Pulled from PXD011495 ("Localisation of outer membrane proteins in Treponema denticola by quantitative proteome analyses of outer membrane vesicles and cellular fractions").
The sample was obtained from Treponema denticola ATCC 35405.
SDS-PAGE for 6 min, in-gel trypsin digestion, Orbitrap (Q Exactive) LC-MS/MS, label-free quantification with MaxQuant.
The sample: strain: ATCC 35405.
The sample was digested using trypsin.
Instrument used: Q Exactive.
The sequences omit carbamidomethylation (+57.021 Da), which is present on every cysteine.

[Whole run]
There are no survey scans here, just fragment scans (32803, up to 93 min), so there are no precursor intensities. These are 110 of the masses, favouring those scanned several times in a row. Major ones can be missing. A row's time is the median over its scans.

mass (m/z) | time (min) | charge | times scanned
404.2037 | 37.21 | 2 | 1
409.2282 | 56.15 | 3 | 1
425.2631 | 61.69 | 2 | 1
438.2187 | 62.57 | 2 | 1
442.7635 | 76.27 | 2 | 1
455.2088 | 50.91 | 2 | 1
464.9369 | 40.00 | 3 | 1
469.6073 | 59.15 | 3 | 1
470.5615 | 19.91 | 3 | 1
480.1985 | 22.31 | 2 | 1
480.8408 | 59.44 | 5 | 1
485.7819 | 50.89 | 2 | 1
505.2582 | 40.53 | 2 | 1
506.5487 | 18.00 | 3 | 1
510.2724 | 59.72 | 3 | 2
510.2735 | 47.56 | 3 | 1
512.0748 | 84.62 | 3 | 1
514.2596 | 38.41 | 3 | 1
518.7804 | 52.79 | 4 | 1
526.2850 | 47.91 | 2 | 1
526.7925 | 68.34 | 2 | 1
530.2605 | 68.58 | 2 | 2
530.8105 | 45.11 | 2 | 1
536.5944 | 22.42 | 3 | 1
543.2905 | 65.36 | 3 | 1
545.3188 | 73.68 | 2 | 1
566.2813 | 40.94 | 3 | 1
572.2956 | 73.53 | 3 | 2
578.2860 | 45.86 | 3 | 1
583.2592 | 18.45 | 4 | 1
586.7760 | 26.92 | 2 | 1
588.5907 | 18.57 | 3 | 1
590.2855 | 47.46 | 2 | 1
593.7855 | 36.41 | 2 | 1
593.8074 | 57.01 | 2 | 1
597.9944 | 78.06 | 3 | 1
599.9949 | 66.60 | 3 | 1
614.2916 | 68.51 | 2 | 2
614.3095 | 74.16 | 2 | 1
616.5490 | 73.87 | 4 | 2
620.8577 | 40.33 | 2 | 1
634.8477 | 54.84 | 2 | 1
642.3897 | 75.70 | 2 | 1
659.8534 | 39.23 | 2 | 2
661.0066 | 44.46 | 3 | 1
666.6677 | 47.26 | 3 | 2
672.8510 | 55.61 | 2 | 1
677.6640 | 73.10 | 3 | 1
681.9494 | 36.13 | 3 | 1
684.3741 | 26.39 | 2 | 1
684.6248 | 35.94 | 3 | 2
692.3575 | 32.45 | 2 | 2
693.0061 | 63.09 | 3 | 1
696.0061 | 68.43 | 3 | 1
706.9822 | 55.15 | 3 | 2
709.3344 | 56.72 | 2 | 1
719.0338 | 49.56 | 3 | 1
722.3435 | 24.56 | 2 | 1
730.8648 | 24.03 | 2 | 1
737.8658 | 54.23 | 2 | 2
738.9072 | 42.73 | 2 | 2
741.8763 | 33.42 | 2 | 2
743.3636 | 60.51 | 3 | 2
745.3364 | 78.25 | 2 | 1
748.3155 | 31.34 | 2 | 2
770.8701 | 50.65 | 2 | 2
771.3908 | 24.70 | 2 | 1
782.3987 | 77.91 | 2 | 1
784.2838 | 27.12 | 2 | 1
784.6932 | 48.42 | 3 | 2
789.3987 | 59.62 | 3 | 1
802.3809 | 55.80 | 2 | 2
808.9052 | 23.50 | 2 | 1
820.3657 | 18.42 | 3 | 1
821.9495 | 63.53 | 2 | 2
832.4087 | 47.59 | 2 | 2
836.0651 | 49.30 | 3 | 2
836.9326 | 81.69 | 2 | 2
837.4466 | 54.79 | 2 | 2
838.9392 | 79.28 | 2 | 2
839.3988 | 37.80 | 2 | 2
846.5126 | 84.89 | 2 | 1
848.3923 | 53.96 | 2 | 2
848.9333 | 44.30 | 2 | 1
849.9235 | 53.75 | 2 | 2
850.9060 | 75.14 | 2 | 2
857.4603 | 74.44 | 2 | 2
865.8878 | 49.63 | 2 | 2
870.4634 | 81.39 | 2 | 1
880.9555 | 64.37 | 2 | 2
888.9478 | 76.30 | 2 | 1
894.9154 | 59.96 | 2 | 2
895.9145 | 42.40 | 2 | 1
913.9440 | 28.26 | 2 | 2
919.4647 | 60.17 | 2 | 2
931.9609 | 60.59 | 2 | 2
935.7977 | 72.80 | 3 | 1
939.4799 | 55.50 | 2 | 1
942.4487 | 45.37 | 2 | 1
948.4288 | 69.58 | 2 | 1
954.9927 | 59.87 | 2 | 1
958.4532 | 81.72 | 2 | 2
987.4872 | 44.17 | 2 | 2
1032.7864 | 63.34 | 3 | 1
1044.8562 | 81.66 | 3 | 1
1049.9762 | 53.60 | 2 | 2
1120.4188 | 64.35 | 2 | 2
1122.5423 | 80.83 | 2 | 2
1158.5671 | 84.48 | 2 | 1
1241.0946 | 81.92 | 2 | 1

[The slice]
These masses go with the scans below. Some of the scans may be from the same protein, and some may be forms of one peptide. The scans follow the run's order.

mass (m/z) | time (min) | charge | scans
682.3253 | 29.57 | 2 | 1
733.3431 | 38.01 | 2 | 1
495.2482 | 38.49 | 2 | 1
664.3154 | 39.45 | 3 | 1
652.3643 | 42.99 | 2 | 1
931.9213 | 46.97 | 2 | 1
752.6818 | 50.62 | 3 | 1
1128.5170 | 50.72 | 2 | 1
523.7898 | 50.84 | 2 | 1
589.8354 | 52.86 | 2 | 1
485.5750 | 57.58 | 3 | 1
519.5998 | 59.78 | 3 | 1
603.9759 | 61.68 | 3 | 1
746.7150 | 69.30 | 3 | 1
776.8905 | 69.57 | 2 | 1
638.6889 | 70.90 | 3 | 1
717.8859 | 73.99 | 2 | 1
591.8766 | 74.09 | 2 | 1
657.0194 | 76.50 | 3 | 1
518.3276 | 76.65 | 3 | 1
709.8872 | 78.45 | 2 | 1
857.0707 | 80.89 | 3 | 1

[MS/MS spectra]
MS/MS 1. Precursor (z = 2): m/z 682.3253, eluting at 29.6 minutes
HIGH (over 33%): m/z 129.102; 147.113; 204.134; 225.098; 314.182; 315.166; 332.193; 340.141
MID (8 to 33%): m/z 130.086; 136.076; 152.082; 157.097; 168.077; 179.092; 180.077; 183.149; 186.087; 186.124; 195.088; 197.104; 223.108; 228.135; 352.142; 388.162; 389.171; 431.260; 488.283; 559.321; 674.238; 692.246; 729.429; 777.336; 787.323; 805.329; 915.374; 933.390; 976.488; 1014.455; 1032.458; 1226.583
Interpreted peaks: 147.11 is y1 +K, 204.13 is y2 +G, 332.19 is y3 +Q, 431.26 is y4 +V, 488.28 is y5 +G, 559.32 is y6 +A, 729.43 is y8 +GI, 976.49 is y10 +SC, 1226.58 is y12 +SY, 225.10 is b2 +HS, 388.16 is b3 +Y, 692.25 is b6 +SCG, 805.33 is b7 +I, 933.39 is b9 +AG, 1032.46 is b10 +V, 129.10 is y1-H2O, 130.09 is y1-NH3, 186.12 is y2-H2O, 314.18 is y3-H2O, 315.17 is y3-NH3, 674.24 is b6-H2O, 787.32 is b7-H2O, 915.37 is b9-H2O, 1014.46 is b10-H2O, 197.10 is a2, 777.34 is a7, 157.10 is int. GV, 186.09 is int. QG, 228.14 is int. VQ, 136.08 is imm. Y
Match: HSYSCGIAGVQGK (high, 99%)

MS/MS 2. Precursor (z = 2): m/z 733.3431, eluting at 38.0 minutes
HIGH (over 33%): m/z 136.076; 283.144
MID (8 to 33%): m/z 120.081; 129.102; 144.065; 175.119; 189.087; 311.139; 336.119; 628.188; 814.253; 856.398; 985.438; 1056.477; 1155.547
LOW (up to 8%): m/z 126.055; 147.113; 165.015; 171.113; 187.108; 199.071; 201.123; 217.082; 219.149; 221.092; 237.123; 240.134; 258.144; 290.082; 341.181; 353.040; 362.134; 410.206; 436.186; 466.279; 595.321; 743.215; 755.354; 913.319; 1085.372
Interpreted peaks: 175.12 is y1 +R, 466.28 is y3 +YK, 595.32 is y4 +E, 755.35 is y5 +C, 856.40 is y6 +T, 985.44 is y7 +E, 1056.48 is y8 +A, 1155.55 is y9 +V, 311.14 is b2 +YF, 410.21 is b3 +V, 283.14 is a2, 171.11 is int. VA, 290.08 is int. CE, 120.08 is imm. F, 136.08 is imm. Y
Match: YFVAETCEYKR (high, 99%)

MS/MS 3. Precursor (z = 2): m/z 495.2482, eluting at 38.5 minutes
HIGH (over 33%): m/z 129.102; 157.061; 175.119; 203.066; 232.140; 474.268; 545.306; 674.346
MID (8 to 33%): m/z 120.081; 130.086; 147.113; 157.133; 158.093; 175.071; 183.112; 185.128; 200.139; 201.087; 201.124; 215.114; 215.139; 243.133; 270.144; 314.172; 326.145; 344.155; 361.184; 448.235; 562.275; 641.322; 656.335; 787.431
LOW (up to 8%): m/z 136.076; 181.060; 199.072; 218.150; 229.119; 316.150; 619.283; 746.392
Interpreted peaks: 175.12 is y1 +R, 232.14 is y2 +G, 361.18 is y3 +E, 474.27 is y4 +I, 545.31 is y5 +A, 674.35 is y6 +E, 787.43 is y7 +I, 203.07 is b2 +SD, 316.15 is b3 +I, 158.09 is y1-NH3, 215.11 is y2-NH3, 344.16 is y3-NH3, 656.34 is y6-H2O, 175.07 is a2, 157.13 is int. AI-CO, 185.13 is int. AI, 201.09 is int. EA, 201.12 is int. DI-CO, 215.14 is int. IE-CO, 229.12 is int. DI, 243.13 is int. IE, 314.17 is int. IEA
Match: SDIEAIEGR (high, 99%)

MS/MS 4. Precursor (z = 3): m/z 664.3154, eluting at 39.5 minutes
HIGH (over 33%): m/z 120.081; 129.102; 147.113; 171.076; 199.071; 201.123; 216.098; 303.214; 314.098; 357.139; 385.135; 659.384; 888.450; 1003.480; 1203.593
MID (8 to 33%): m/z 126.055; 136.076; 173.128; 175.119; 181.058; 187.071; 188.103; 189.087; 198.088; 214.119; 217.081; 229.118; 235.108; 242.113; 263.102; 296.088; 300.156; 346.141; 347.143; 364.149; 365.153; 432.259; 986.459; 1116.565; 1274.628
Interpreted peaks: 147.11 is y1 +K, 303.21 is y2 +R, 432.26 is y3 +E, 659.38 is y5 +NI, 888.45 is y7 +ND, 1003.48 is y8 +D, 1116.57 is y9 +L, 1203.59 is y10 +S, 1274.63 is y11 +A, 217.08 is b2 +ES, 129.10 is y1-H2O, 986.46 is y8-NH3, 199.07 is b2-H2O, 314.10 is b3-H2O, 385.14 is b4-H2O, 189.09 is a2, 173.13 is int. SL-CO, 187.07 is int. DA, 188.10 is int. NT-CO, 198.09 is int. NT-H2O, 201.12 is int. SL, 214.12 is int. VN, 216.10 is int. NT, 229.12 is int. LD
Match: ESDAVNTASLDNDNIERK (high, 99%)

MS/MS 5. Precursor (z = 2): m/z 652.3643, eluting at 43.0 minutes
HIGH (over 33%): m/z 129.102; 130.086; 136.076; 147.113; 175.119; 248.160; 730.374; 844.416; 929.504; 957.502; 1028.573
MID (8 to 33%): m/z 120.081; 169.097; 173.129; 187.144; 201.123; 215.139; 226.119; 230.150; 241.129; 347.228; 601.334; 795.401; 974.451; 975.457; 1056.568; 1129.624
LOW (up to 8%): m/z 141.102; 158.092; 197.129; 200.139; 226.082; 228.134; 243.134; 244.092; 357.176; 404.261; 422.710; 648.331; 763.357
Interpreted peaks: 147.11 is y1 +K, 248.16 is y2 +T, 347.23 is y3 +V, 601.33 is b5, 730.37 is b6 +E, 844.42 is b7 +N, 422.71 is b7(2+), 957.50 is b8 +L, 1056.57 is b9 +V, 129.10 is y1-H2O, 130.09 is y1-NH3, 230.15 is y2-H2O, 1028.57 is y9-H2O, 241.13 is b2-NH3, 357.18 is b6-NH3(2+), 929.50 is a8, 173.13 is int. VT-CO, 187.14 is int. TI-CO, 197.13 is int. TI-H2O, 200.14 is int. NL-CO, 201.12 is int. VT, 215.14 is int. TI, 226.08 is int. EN-H2O, 228.13 is int. NL, 243.13 is int. IE, 244.09 is int. EN
Match: TRETIENLVTK (high, 99%)

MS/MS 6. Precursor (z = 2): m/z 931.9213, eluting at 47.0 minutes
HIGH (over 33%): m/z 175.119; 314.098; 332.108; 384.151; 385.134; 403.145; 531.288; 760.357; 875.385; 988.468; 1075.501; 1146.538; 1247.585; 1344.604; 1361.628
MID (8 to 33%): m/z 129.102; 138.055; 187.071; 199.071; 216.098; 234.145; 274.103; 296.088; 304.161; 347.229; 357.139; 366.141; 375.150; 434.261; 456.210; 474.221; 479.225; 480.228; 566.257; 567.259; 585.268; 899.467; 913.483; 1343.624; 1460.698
Relative to scan 4, the neutral mass is about 128.10 Da lighter. Moved by the same mass: that scan's y2 to 175.12 (y1 here), y3 to 304.16 (y2 here), y5 to 531.29 (y4 here), y7 to 760.36 (y6 here), y10 to 1075.50 (y9 here).
Interpreted peaks: 175.12 is y1 +R, 304.16 is y2 +E, 531.29 is y4 +NI, 760.36 is y6 +ND, 1075.50 is y9 +SLD, 1146.54 is y10 +A, 1247.59 is y11 +T, 1361.63 is y12 +N, 1460.70 is y13 +V, 332.11 is b3 +ESD, 403.15 is b4 +A, 1343.62 is y12-H2O, 1344.60 is y12-NH3, 199.07 is b2-H2O, 314.10 is b3-H2O, 385.13 is b4-H2O, 375.15 is a4, 187.07 is int. DA, 216.10 is int. NT, 274.10 is int. SDA
Match: ESDAVNTASLDNDNIER (high, 99%)

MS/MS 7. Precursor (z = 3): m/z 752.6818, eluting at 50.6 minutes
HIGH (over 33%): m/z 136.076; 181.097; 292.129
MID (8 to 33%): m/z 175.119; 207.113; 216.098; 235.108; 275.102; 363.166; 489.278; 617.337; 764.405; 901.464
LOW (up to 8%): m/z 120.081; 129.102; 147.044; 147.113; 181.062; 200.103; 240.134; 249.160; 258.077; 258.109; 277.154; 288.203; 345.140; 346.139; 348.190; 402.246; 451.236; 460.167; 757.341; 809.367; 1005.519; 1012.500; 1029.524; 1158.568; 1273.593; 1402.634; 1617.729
Interpreted peaks: 175.12 is y1 +R, 288.20 is y2 +I, 402.25 is y3 +N, 489.28 is y4 +S, 617.34 is y5 +Q, 764.41 is y6 +F, 901.46 is y7 +H, 451.24 is y7(2+), 1029.52 is y8 +Q, 1158.57 is y9 +E, 1273.59 is y10 +D, 1402.63 is y11 +E, 1617.73 is y13 +SQ, 809.37 is y13(2+), 292.13 is b2 +YQ, 363.17 is b3 +A, 1012.50 is y8-NH3, 757.34 is y12-NH3(2+), 275.10 is b2-NH3, 346.14 is b3-NH3, 200.10 is int. QA, 207.11 is int. AY-CO, 216.10 is int. SQ, 235.11 is int. AY, 249.16 is int. YI-CO, 258.11 is int. QE, 277.15 is int. YI, 345.14 is int. SQE, 348.19 is int. AYI, 460.17 is int. SQED, 120.08 is imm. F, 136.08 is imm. Y
Match: YQAYISQEDEQHFQSNIR (high, 99%)

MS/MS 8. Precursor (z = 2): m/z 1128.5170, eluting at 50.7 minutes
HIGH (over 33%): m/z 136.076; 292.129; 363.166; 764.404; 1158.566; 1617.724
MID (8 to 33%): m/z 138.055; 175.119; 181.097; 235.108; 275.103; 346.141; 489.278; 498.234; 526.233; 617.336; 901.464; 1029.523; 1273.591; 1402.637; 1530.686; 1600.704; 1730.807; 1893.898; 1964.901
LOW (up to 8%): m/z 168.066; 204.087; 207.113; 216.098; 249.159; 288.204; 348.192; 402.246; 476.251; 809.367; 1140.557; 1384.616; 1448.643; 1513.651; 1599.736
The same neutral mass as scan 7, at another charge and at about the same time. The peaks in common include that scan's y6, y7, y8, y9, y10, y11, y13 and y13(2+).
Interpreted peaks: 175.12 is y1 +R, 288.20 is y2 +I, 402.25 is y3 +N, 489.28 is y4 +S, 617.34 is y5 +Q, 764.40 is y6 +F, 901.46 is y7 +H, 1029.52 is y8 +Q, 1158.57 is y9 +E, 1273.59 is y10 +D, 1402.64 is y11 +E, 1530.69 is y12 +Q, 1617.72 is y13 +S, 809.37 is y13(2+), 1730.81 is y14 +I, 1964.90 is y16 +AY, 292.13 is b2 +YQ, 363.17 is b3 +A, 526.23 is b4 +Y, 1140.56 is y9-H2O, 1384.62 is y11-H2O, 1600.70 is y13-NH3, 275.10 is b2-NH3, 346.14 is b3-NH3, 498.23 is a4, 207.11 is int. AY-CO, 216.10 is int. SQ, 235.11 is int. AY, 348.19 is int. AYI, 476.25 is int. QAYI, 136.08 is imm. Y
Match: YQAYISQEDEQHFQSNIR (high, 99%)

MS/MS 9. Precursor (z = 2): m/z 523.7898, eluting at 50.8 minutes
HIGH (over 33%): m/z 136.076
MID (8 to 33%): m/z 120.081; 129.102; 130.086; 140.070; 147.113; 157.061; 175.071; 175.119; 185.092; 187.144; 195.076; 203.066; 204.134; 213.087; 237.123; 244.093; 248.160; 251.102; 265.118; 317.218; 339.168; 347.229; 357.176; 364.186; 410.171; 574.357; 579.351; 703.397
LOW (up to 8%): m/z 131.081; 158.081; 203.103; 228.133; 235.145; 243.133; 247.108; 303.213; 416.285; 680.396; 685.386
Relative to scan 5, the neutral mass is about 257.15 Da lighter. Shared peaks include that scan's y1, y2 and y3.
Interpreted peaks: 147.11 is y1 +K, 248.16 is y2 +T, 347.23 is y3 +V, 574.36 is y5 +NL, 703.40 is y6 +E, 129.10 is y1-H2O, 130.09 is y1-NH3, 685.39 is y6-H2O, 213.09 is b2-H2O, 203.10 is a2, 339.17 is int. IEN-H2O, 357.18 is int. IEN
Match: ETIENLVTK (high, 99%)

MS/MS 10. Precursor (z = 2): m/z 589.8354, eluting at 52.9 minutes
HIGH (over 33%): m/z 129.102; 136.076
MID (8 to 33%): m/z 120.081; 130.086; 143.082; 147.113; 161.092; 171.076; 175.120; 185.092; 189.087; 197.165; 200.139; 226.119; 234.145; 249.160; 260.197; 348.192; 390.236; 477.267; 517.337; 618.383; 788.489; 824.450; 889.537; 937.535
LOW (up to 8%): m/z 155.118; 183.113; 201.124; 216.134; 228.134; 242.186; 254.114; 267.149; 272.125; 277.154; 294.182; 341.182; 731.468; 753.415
Interpreted peaks: 147.11 is y1 +K, 260.20 is y2 +L, 517.34 is y5 +GSI, 618.38 is y6 +T, 731.47 is y7 +I, 788.49 is y8 +G, 889.54 is y9 +T, 189.09 is b2 +TS, 129.10 is y1-H2O, 130.09 is y1-NH3, 242.19 is y2-H2O, 171.08 is b2-H2O, 272.13 is b3-H2O, 161.09 is a2
Match: TSTTGITGSILK (high, 99%)

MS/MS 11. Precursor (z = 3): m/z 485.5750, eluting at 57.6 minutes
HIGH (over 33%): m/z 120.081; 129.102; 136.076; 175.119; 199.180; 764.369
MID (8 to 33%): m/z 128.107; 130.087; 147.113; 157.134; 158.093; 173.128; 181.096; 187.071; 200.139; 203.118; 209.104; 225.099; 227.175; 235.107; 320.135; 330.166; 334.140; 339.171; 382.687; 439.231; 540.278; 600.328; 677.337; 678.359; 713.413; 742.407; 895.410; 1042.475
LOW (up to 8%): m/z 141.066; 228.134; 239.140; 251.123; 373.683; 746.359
Interpreted peaks: 175.12 is y1 +R, 439.23 is y3 +YT, 540.28 is y4 +T, 677.34 is y5 +H, 339.17 is y5(2+), 764.37 is y6 +S, 382.69 is y6(2+), 895.41 is y7 +M, 1042.48 is y8 +F, 227.18 is b2 +II, 158.09 is y1-NH3, 330.17 is y5-H2O(2+), 746.36 is y6-H2O, 373.68 is y6-H2O(2+), 199.18 is a2, 187.07 is int. AD, 225.10 is int. SH, 334.14 is int. ADF, 120.08 is imm. F, 136.08 is imm. Y
Match: IIADFMSHTYTR (high, 99%)

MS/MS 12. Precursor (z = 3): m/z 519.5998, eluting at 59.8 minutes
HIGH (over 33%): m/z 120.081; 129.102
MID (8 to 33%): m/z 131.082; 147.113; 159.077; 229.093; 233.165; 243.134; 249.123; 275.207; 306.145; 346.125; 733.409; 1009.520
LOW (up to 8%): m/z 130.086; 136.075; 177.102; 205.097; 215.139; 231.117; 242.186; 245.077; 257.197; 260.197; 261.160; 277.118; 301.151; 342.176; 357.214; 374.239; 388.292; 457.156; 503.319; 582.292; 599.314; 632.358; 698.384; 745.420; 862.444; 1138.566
Interpreted peaks: 147.11 is y1 +K, 275.21 is y2 +K, 388.29 is y3 +I, 503.32 is y4 +D, 632.36 is y5 +E, 733.41 is y6 +T, 862.44 is y7 +E, 1009.52 is y8 +F, 1138.57 is y9 +E, 159.08 is b2 +TG, 306.15 is b3 +F, 129.10 is y1-H2O, 130.09 is y1-NH3, 257.20 is y2-H2O, 131.08 is a2, 177.10 is int. GF-CO, 205.10 is int. GF, 215.14 is int. IE-CO, 233.17 is int. FI-CO, 242.19 is int. IK, 243.13 is int. IE, 245.08 is int. ED, 249.12 is int. EF-CO, 261.16 is int. FI, 277.12 is int. EF, 346.13 is int. TED, 357.21 is int. DIK, 120.08 is imm. F
Match: TGFIEFETEDIKK (high, 99%)

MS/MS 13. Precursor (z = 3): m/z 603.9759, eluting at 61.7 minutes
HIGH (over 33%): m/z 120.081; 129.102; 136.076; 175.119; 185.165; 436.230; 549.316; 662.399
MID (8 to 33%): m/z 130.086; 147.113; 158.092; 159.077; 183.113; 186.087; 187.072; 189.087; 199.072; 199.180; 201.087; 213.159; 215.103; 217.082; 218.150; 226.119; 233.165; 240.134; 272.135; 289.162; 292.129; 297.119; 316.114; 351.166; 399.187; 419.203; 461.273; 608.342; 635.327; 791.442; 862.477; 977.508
Interpreted peaks: 175.12 is y1 +R, 289.16 is y2 +N, 436.23 is y3 +F, 549.32 is y4 +L, 662.40 is y5 +L, 791.44 is y6 +E, 862.48 is y7 +A, 977.51 is y8 +D, 158.09 is y1-NH3, 272.14 is y2-NH3, 419.20 is y3-NH3, 240.13 is b2-H2O, 159.08 is int. DA-CO, 186.09 is int. QG, 187.07 is int. DA, 201.09 is int. AE, 215.10 is int. VD, 292.13 is int. YQ, 316.11 is int. DAE, 120.08 is imm. F, 136.08 is imm. Y
Match: EKYQGQVDAELLFNR (high, 99%)

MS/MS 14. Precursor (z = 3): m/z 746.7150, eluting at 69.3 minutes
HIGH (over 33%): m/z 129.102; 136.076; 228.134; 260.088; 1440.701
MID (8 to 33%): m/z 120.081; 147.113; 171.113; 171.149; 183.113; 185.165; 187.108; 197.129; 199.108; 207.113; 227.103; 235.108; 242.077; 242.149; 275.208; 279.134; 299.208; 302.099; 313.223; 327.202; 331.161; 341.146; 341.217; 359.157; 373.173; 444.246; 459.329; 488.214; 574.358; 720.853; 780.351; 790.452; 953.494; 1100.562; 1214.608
Interpreted peaks: 147.11 is y1 +K, 275.21 is y2 +K, 459.33 is y4 +AL, 574.36 is y5 +D, 953.49 is y8 +YTD, 1100.56 is y9 +F, 1214.61 is y10 +N, 1440.70 is y12 +PE, 720.85 is y12(2+), 228.13 is b3 +GAV, 327.20 is b4 +V, 129.10 is y1-H2O, 299.21 is a4, 171.11 is int. AV, 197.13 is int. VP, 199.11 is int. PE-CO, 227.10 is int. PE, 242.08 is int. GSD-H2O, 260.09 is int. GSD, 302.10 is int. DDA, 313.22 is int. ALK, 341.15 is int. PEN, 359.16 is int. GSDV, 373.17 is int. LGSD, 488.21 is int. PENF, 120.08 is imm. F, 136.08 is imm. Y
Match: GAVVLGSDVPENFYTDDALKK (high, 99%)

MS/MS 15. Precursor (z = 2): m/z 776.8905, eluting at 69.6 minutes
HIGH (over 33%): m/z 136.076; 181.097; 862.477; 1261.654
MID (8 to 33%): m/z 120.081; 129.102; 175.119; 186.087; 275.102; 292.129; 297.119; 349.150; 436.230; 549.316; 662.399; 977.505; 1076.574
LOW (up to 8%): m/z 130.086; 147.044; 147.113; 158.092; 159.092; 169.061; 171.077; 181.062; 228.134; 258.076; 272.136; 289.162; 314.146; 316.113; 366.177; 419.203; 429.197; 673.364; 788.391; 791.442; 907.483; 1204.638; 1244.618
Compared with scan 13, the neutral mass is about 257.14 Da lighter. Recurring here: that scan's y1, y2, y3, y4, y5, y6, y7 and y8.
Interpreted peaks: 175.12 is y1 +R, 289.16 is y2 +N, 436.23 is y3 +F, 549.32 is y4 +L, 662.40 is y5 +L, 791.44 is y6 +E, 862.48 is y7 +A, 977.51 is y8 +D, 1076.57 is y9 +V, 1204.64 is y10 +Q, 1261.65 is y11 +G, 292.13 is b2 +YQ, 349.15 is b3 +G, 158.09 is y1-NH3, 272.14 is y2-NH3, 419.20 is y3-NH3, 1244.62 is y11-NH3, 275.10 is b2-NH3, 186.09 is int. QG, 228.13 is int. QV, 314.15 is int. QGQ, 316.11 is int. DAE, 429.20 is int. DAEL, 120.08 is imm. F, 136.08 is imm. Y
Match: YQGQVDAELLFNR (high, 99%)

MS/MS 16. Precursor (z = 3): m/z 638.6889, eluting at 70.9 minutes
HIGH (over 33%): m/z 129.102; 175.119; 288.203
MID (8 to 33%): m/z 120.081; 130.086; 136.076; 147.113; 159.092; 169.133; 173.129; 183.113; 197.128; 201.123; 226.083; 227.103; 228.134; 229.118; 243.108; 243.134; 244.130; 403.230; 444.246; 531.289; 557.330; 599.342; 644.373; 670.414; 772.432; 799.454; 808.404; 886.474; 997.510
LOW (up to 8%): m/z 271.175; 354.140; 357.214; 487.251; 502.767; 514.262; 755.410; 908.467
Interpreted peaks: 175.12 is y1 +R, 288.20 is y2 +L, 403.23 is y3 +D, 531.29 is y4 +Q, 644.37 is y5 +I, 772.43 is y6 +Q, 886.47 is y7 +N, 201.12 is b2 +TV, 444.25 is b4 +KD, 557.33 is b5 +I, 670.41 is b6 +L, 799.45 is b7 +E, 755.41 is b13(2+), 271.18 is y2-NH3, 514.26 is y4-NH3, 997.51 is y8-NH3, 183.11 is b2-H2O, 173.13 is a2, 228.13 is int. VQ, 229.12 is int. DI, 243.11 is int. QN, 243.13 is int. LE, 244.13 is int. KD, 357.21 is int. KDI
Match: TVKDILEVQNQIQDLR at M+2 (high, 98%)

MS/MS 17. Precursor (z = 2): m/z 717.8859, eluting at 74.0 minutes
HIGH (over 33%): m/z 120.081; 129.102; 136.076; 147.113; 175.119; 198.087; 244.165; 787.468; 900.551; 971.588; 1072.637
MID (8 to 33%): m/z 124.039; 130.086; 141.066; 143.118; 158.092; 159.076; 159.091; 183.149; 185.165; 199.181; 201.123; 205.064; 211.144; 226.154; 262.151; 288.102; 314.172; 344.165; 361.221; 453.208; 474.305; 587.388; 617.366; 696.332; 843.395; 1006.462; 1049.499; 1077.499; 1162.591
Interpreted peaks: 175.12 is y1 +R, 262.15 is y2 +S, 361.22 is y3 +V, 474.31 is y4 +L, 587.39 is y5 +I, 787.47 is y7 +AE, 900.55 is y8 +L, 971.59 is y9 +A, 1072.64 is y10 +T, 159.08 is b2 +GT, 158.09 is y1-NH3, 141.07 is b2-H2O, 198.09 is b3-H2O, 205.06 is int. GM[Oxidation], 314.17 is int. LAE
Match: GTGM[Oxidation]TALAEILVSR (high, 99%)

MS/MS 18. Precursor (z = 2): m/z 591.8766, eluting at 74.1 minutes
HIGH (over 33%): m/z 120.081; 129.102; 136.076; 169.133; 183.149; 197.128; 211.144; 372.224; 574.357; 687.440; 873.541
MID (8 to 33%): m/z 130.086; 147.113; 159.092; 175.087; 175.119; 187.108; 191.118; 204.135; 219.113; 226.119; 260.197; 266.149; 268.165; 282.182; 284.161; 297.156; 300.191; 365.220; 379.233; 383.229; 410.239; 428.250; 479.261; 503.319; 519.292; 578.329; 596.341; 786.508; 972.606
Interpreted peaks: 147.11 is y1 +K, 260.20 is y2 +I, 503.32 is y5 +GSV, 574.36 is y6 +A, 687.44 is y7 +L, 786.51 is y8 +V, 873.54 is y9 +S, 972.61 is y10 +V, 211.14 is b2 +LP, 129.10 is y1-H2O, 130.09 is y1-NH3, 379.23 is b4-H2O, 183.15 is a2, 266.15 is int. PVS-H2O, 282.18 is int. SVL-H2O, 284.16 is int. PVS, 300.19 is int. SVL, 383.23 is int. PVSV
Match: LPVSVLAGSVIK (high, 99%)

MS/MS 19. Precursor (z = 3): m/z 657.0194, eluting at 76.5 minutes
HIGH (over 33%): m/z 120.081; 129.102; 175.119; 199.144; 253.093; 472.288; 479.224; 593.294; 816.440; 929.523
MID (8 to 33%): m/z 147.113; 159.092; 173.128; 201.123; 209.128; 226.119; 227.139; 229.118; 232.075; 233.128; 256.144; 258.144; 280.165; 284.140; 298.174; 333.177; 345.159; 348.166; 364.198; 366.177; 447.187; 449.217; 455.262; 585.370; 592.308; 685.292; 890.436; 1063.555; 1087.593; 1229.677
Interpreted peaks: 147.11 is y1 +K, 333.18 is y3 +GE, 593.29 is y5 +PY, 201.12 is b2 +LS, 890.44 is b8, 129.10 is y1-H2O, 258.14 is y2-H2O, 173.13 is a2, 447.19 is int. PYGE, 120.08 is imm. F
Match: LSFSSRPDLIFIPYGEK (fairly high, 90%)

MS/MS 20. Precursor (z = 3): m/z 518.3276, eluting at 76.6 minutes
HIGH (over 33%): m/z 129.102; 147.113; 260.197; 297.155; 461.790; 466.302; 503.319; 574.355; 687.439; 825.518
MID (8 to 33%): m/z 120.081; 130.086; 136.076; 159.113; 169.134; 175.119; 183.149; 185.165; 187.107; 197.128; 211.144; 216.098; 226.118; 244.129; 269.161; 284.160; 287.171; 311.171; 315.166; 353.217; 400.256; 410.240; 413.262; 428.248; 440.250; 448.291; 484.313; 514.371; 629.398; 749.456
Against scan 18, this peptide measures about 370.22 Da heavier. Shared peaks include that scan's y1, y2, y5, y6 and y7.
Interpreted peaks: 147.11 is y1 +K, 260.20 is y2 +I, 503.32 is y5 +GSV, 574.36 is y6 +A, 687.44 is y7 +L, 484.31 is b4, 129.10 is y1-H2O, 130.09 is y1-NH3, 353.22 is b3-H2O, 466.30 is b4-H2O, 749.46 is b7-H2O, 216.10 is int. AGS, 226.12 is int. GSV-H2O, 244.13 is int. GSV, 284.16 is int. PVS, 315.17 is int. AGSV
Match: ELKLPVSVLAGSVIK (fairly high, 90%)

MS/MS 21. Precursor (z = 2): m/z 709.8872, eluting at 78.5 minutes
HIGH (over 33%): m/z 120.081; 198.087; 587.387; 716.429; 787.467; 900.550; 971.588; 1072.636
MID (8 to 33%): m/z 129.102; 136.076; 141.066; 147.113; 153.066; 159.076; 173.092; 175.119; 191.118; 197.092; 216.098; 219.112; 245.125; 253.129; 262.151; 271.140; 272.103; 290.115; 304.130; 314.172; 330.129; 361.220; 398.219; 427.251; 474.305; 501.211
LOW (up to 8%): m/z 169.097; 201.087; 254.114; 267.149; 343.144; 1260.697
Against scan 17, the neutral mass is about 16.00 Da lighter. The peaks in common include that scan's y2, y3, y4, y5, y7, y8, y9 and y10.
Interpreted peaks: 175.12 is y1 +R, 262.15 is y2 +S, 361.22 is y3 +V, 474.31 is y4 +L, 587.39 is y5 +I, 716.43 is y6 +E, 787.47 is y7 +A, 900.55 is y8 +L, 971.59 is y9 +A, 1072.64 is y10 +T, 1260.70 is y12 +GM, 159.08 is b2 +GT, 216.10 is b3 +G, 245.13 is y2-NH3, 141.07 is b2-H2O, 198.09 is b3-H2O, 501.21 is b6-H2O, 173.09 is int. TA, 201.09 is int. AE, 290.12 is int. TGM, 304.13 is int. MTA, 314.17 is int. LAE
Match: GTGMTALAEILVSR (high, 99%)

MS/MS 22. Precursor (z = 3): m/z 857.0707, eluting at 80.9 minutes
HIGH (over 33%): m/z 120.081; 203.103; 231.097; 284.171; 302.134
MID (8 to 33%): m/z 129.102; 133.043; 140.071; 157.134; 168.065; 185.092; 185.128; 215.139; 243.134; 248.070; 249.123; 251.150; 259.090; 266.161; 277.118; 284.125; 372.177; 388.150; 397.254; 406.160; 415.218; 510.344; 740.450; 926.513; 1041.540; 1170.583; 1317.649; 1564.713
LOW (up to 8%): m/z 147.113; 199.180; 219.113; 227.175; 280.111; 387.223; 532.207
Interpreted peaks: 147.11 is y1 +K, 284.17 is y2 +H, 397.25 is y3 +L, 510.34 is y4 +I, 740.45 is y6 +MV, 926.51 is y8 +AD, 1041.54 is y9 +D, 1170.58 is y10 +E, 1317.65 is y11 +F, 1564.71 is y13 +SC, 231.10 is b2 +TE, 302.13 is b3 +A, 415.22 is b4 +L, 129.10 is y1-H2O, 266.16 is y2-H2O, 284.13 is b3-H2O, 203.10 is a2, 387.22 is a4, 157.13 is int. AL-CO, 185.13 is int. AL, 199.18 is int. LL-CO, 215.14 is int. LE-CO, 219.11 is int. FA, 227.18 is int. LL, 243.13 is int. LE, 248.07 is int. SC, 249.12 is int. EF-CO, 251.15 is int. LH, 259.09 is int. EE, 277.12 is int. EF, 372.18 is int. LEE, 388.15 is int. EEF-H2O, 406.16 is int. EEF, 120.08 is imm. F, 133.04 is imm. C(cam)
Match: TEALLEEFASCFEDADMVILHK at M+1 (high, 99%)

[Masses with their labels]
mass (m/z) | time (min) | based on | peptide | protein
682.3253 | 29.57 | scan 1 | HSYSCGIAGVQGK | murC
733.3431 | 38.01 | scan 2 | YFVAETCEYKR | murC
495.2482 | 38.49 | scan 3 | SDIEAIEGR | DUF4349 domain-containing protein (Q73J96)
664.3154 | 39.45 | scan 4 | ESDAVNTASLDNDNIERK | DUF4349 domain-containing protein (Q73J96)
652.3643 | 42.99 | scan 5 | TRETIENLVTK | DUF4349 domain-containing protein (Q73J96)
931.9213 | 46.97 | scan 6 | ESDAVNTASLDNDNIER | DUF4349 domain-containing protein (Q73J96)
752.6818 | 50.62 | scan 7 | YQAYISQEDEQHFQSNIR | DUF4349 domain-containing protein (Q73J96)
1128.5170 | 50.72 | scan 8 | YQAYISQEDEQHFQSNIR | DUF4349 domain-containing protein (Q73J96)
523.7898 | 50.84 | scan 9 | ETIENLVTK | DUF4349 domain-containing protein (Q73J96)
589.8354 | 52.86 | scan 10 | TSTTGITGSILK | murC
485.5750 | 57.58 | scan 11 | IIADFMSHTYTR | murC
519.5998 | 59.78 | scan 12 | TGFIEFETEDIKK | DUF4349 domain-containing protein (Q73J96)
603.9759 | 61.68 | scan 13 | EKYQGQVDAELLFNR | murC
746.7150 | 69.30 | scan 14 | GAVVLGSDVPENFYTDDALKK | murC
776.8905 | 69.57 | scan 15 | YQGQVDAELLFNR | murC
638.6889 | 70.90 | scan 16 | TVKDILEVQNQIQDLR at M+2 | DUF4349 domain-containing protein (Q73J96)
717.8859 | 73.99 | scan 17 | GTGM[Oxidation]TALAEILVSR | murC
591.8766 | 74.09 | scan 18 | LPVSVLAGSVIK | murC
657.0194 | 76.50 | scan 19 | LSFSSRPDLIFIPYGEK | murC
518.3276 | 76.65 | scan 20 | ELKLPVSVLAGSVIK | murC
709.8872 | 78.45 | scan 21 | GTGMTALAEILVSR | murC
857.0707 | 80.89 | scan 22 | TEALLEEFASCFEDADMVILHK at M+1 | murC

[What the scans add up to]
- Scans 1, 2, 10, 11, 13, 14, 15, 17, 18, 19, 20, 21 and 22: 12 peptides of UDP-N-acetylmuramate--L-alanine ligase (murC, Q73NR7). These scans cover residues 22-56, 114-153, 167-177, 238-254, 375-408 and 415-429 of its 480 residues.
- Scans 3, 4, 5, 6, 7, 8, 9, 12 and 16: 8 peptides of DUF4349 domain-containing protein (TDE_2679, Q73J96). These scans cover residues 58-75, 79-120 and 186-210 of its 294 residues.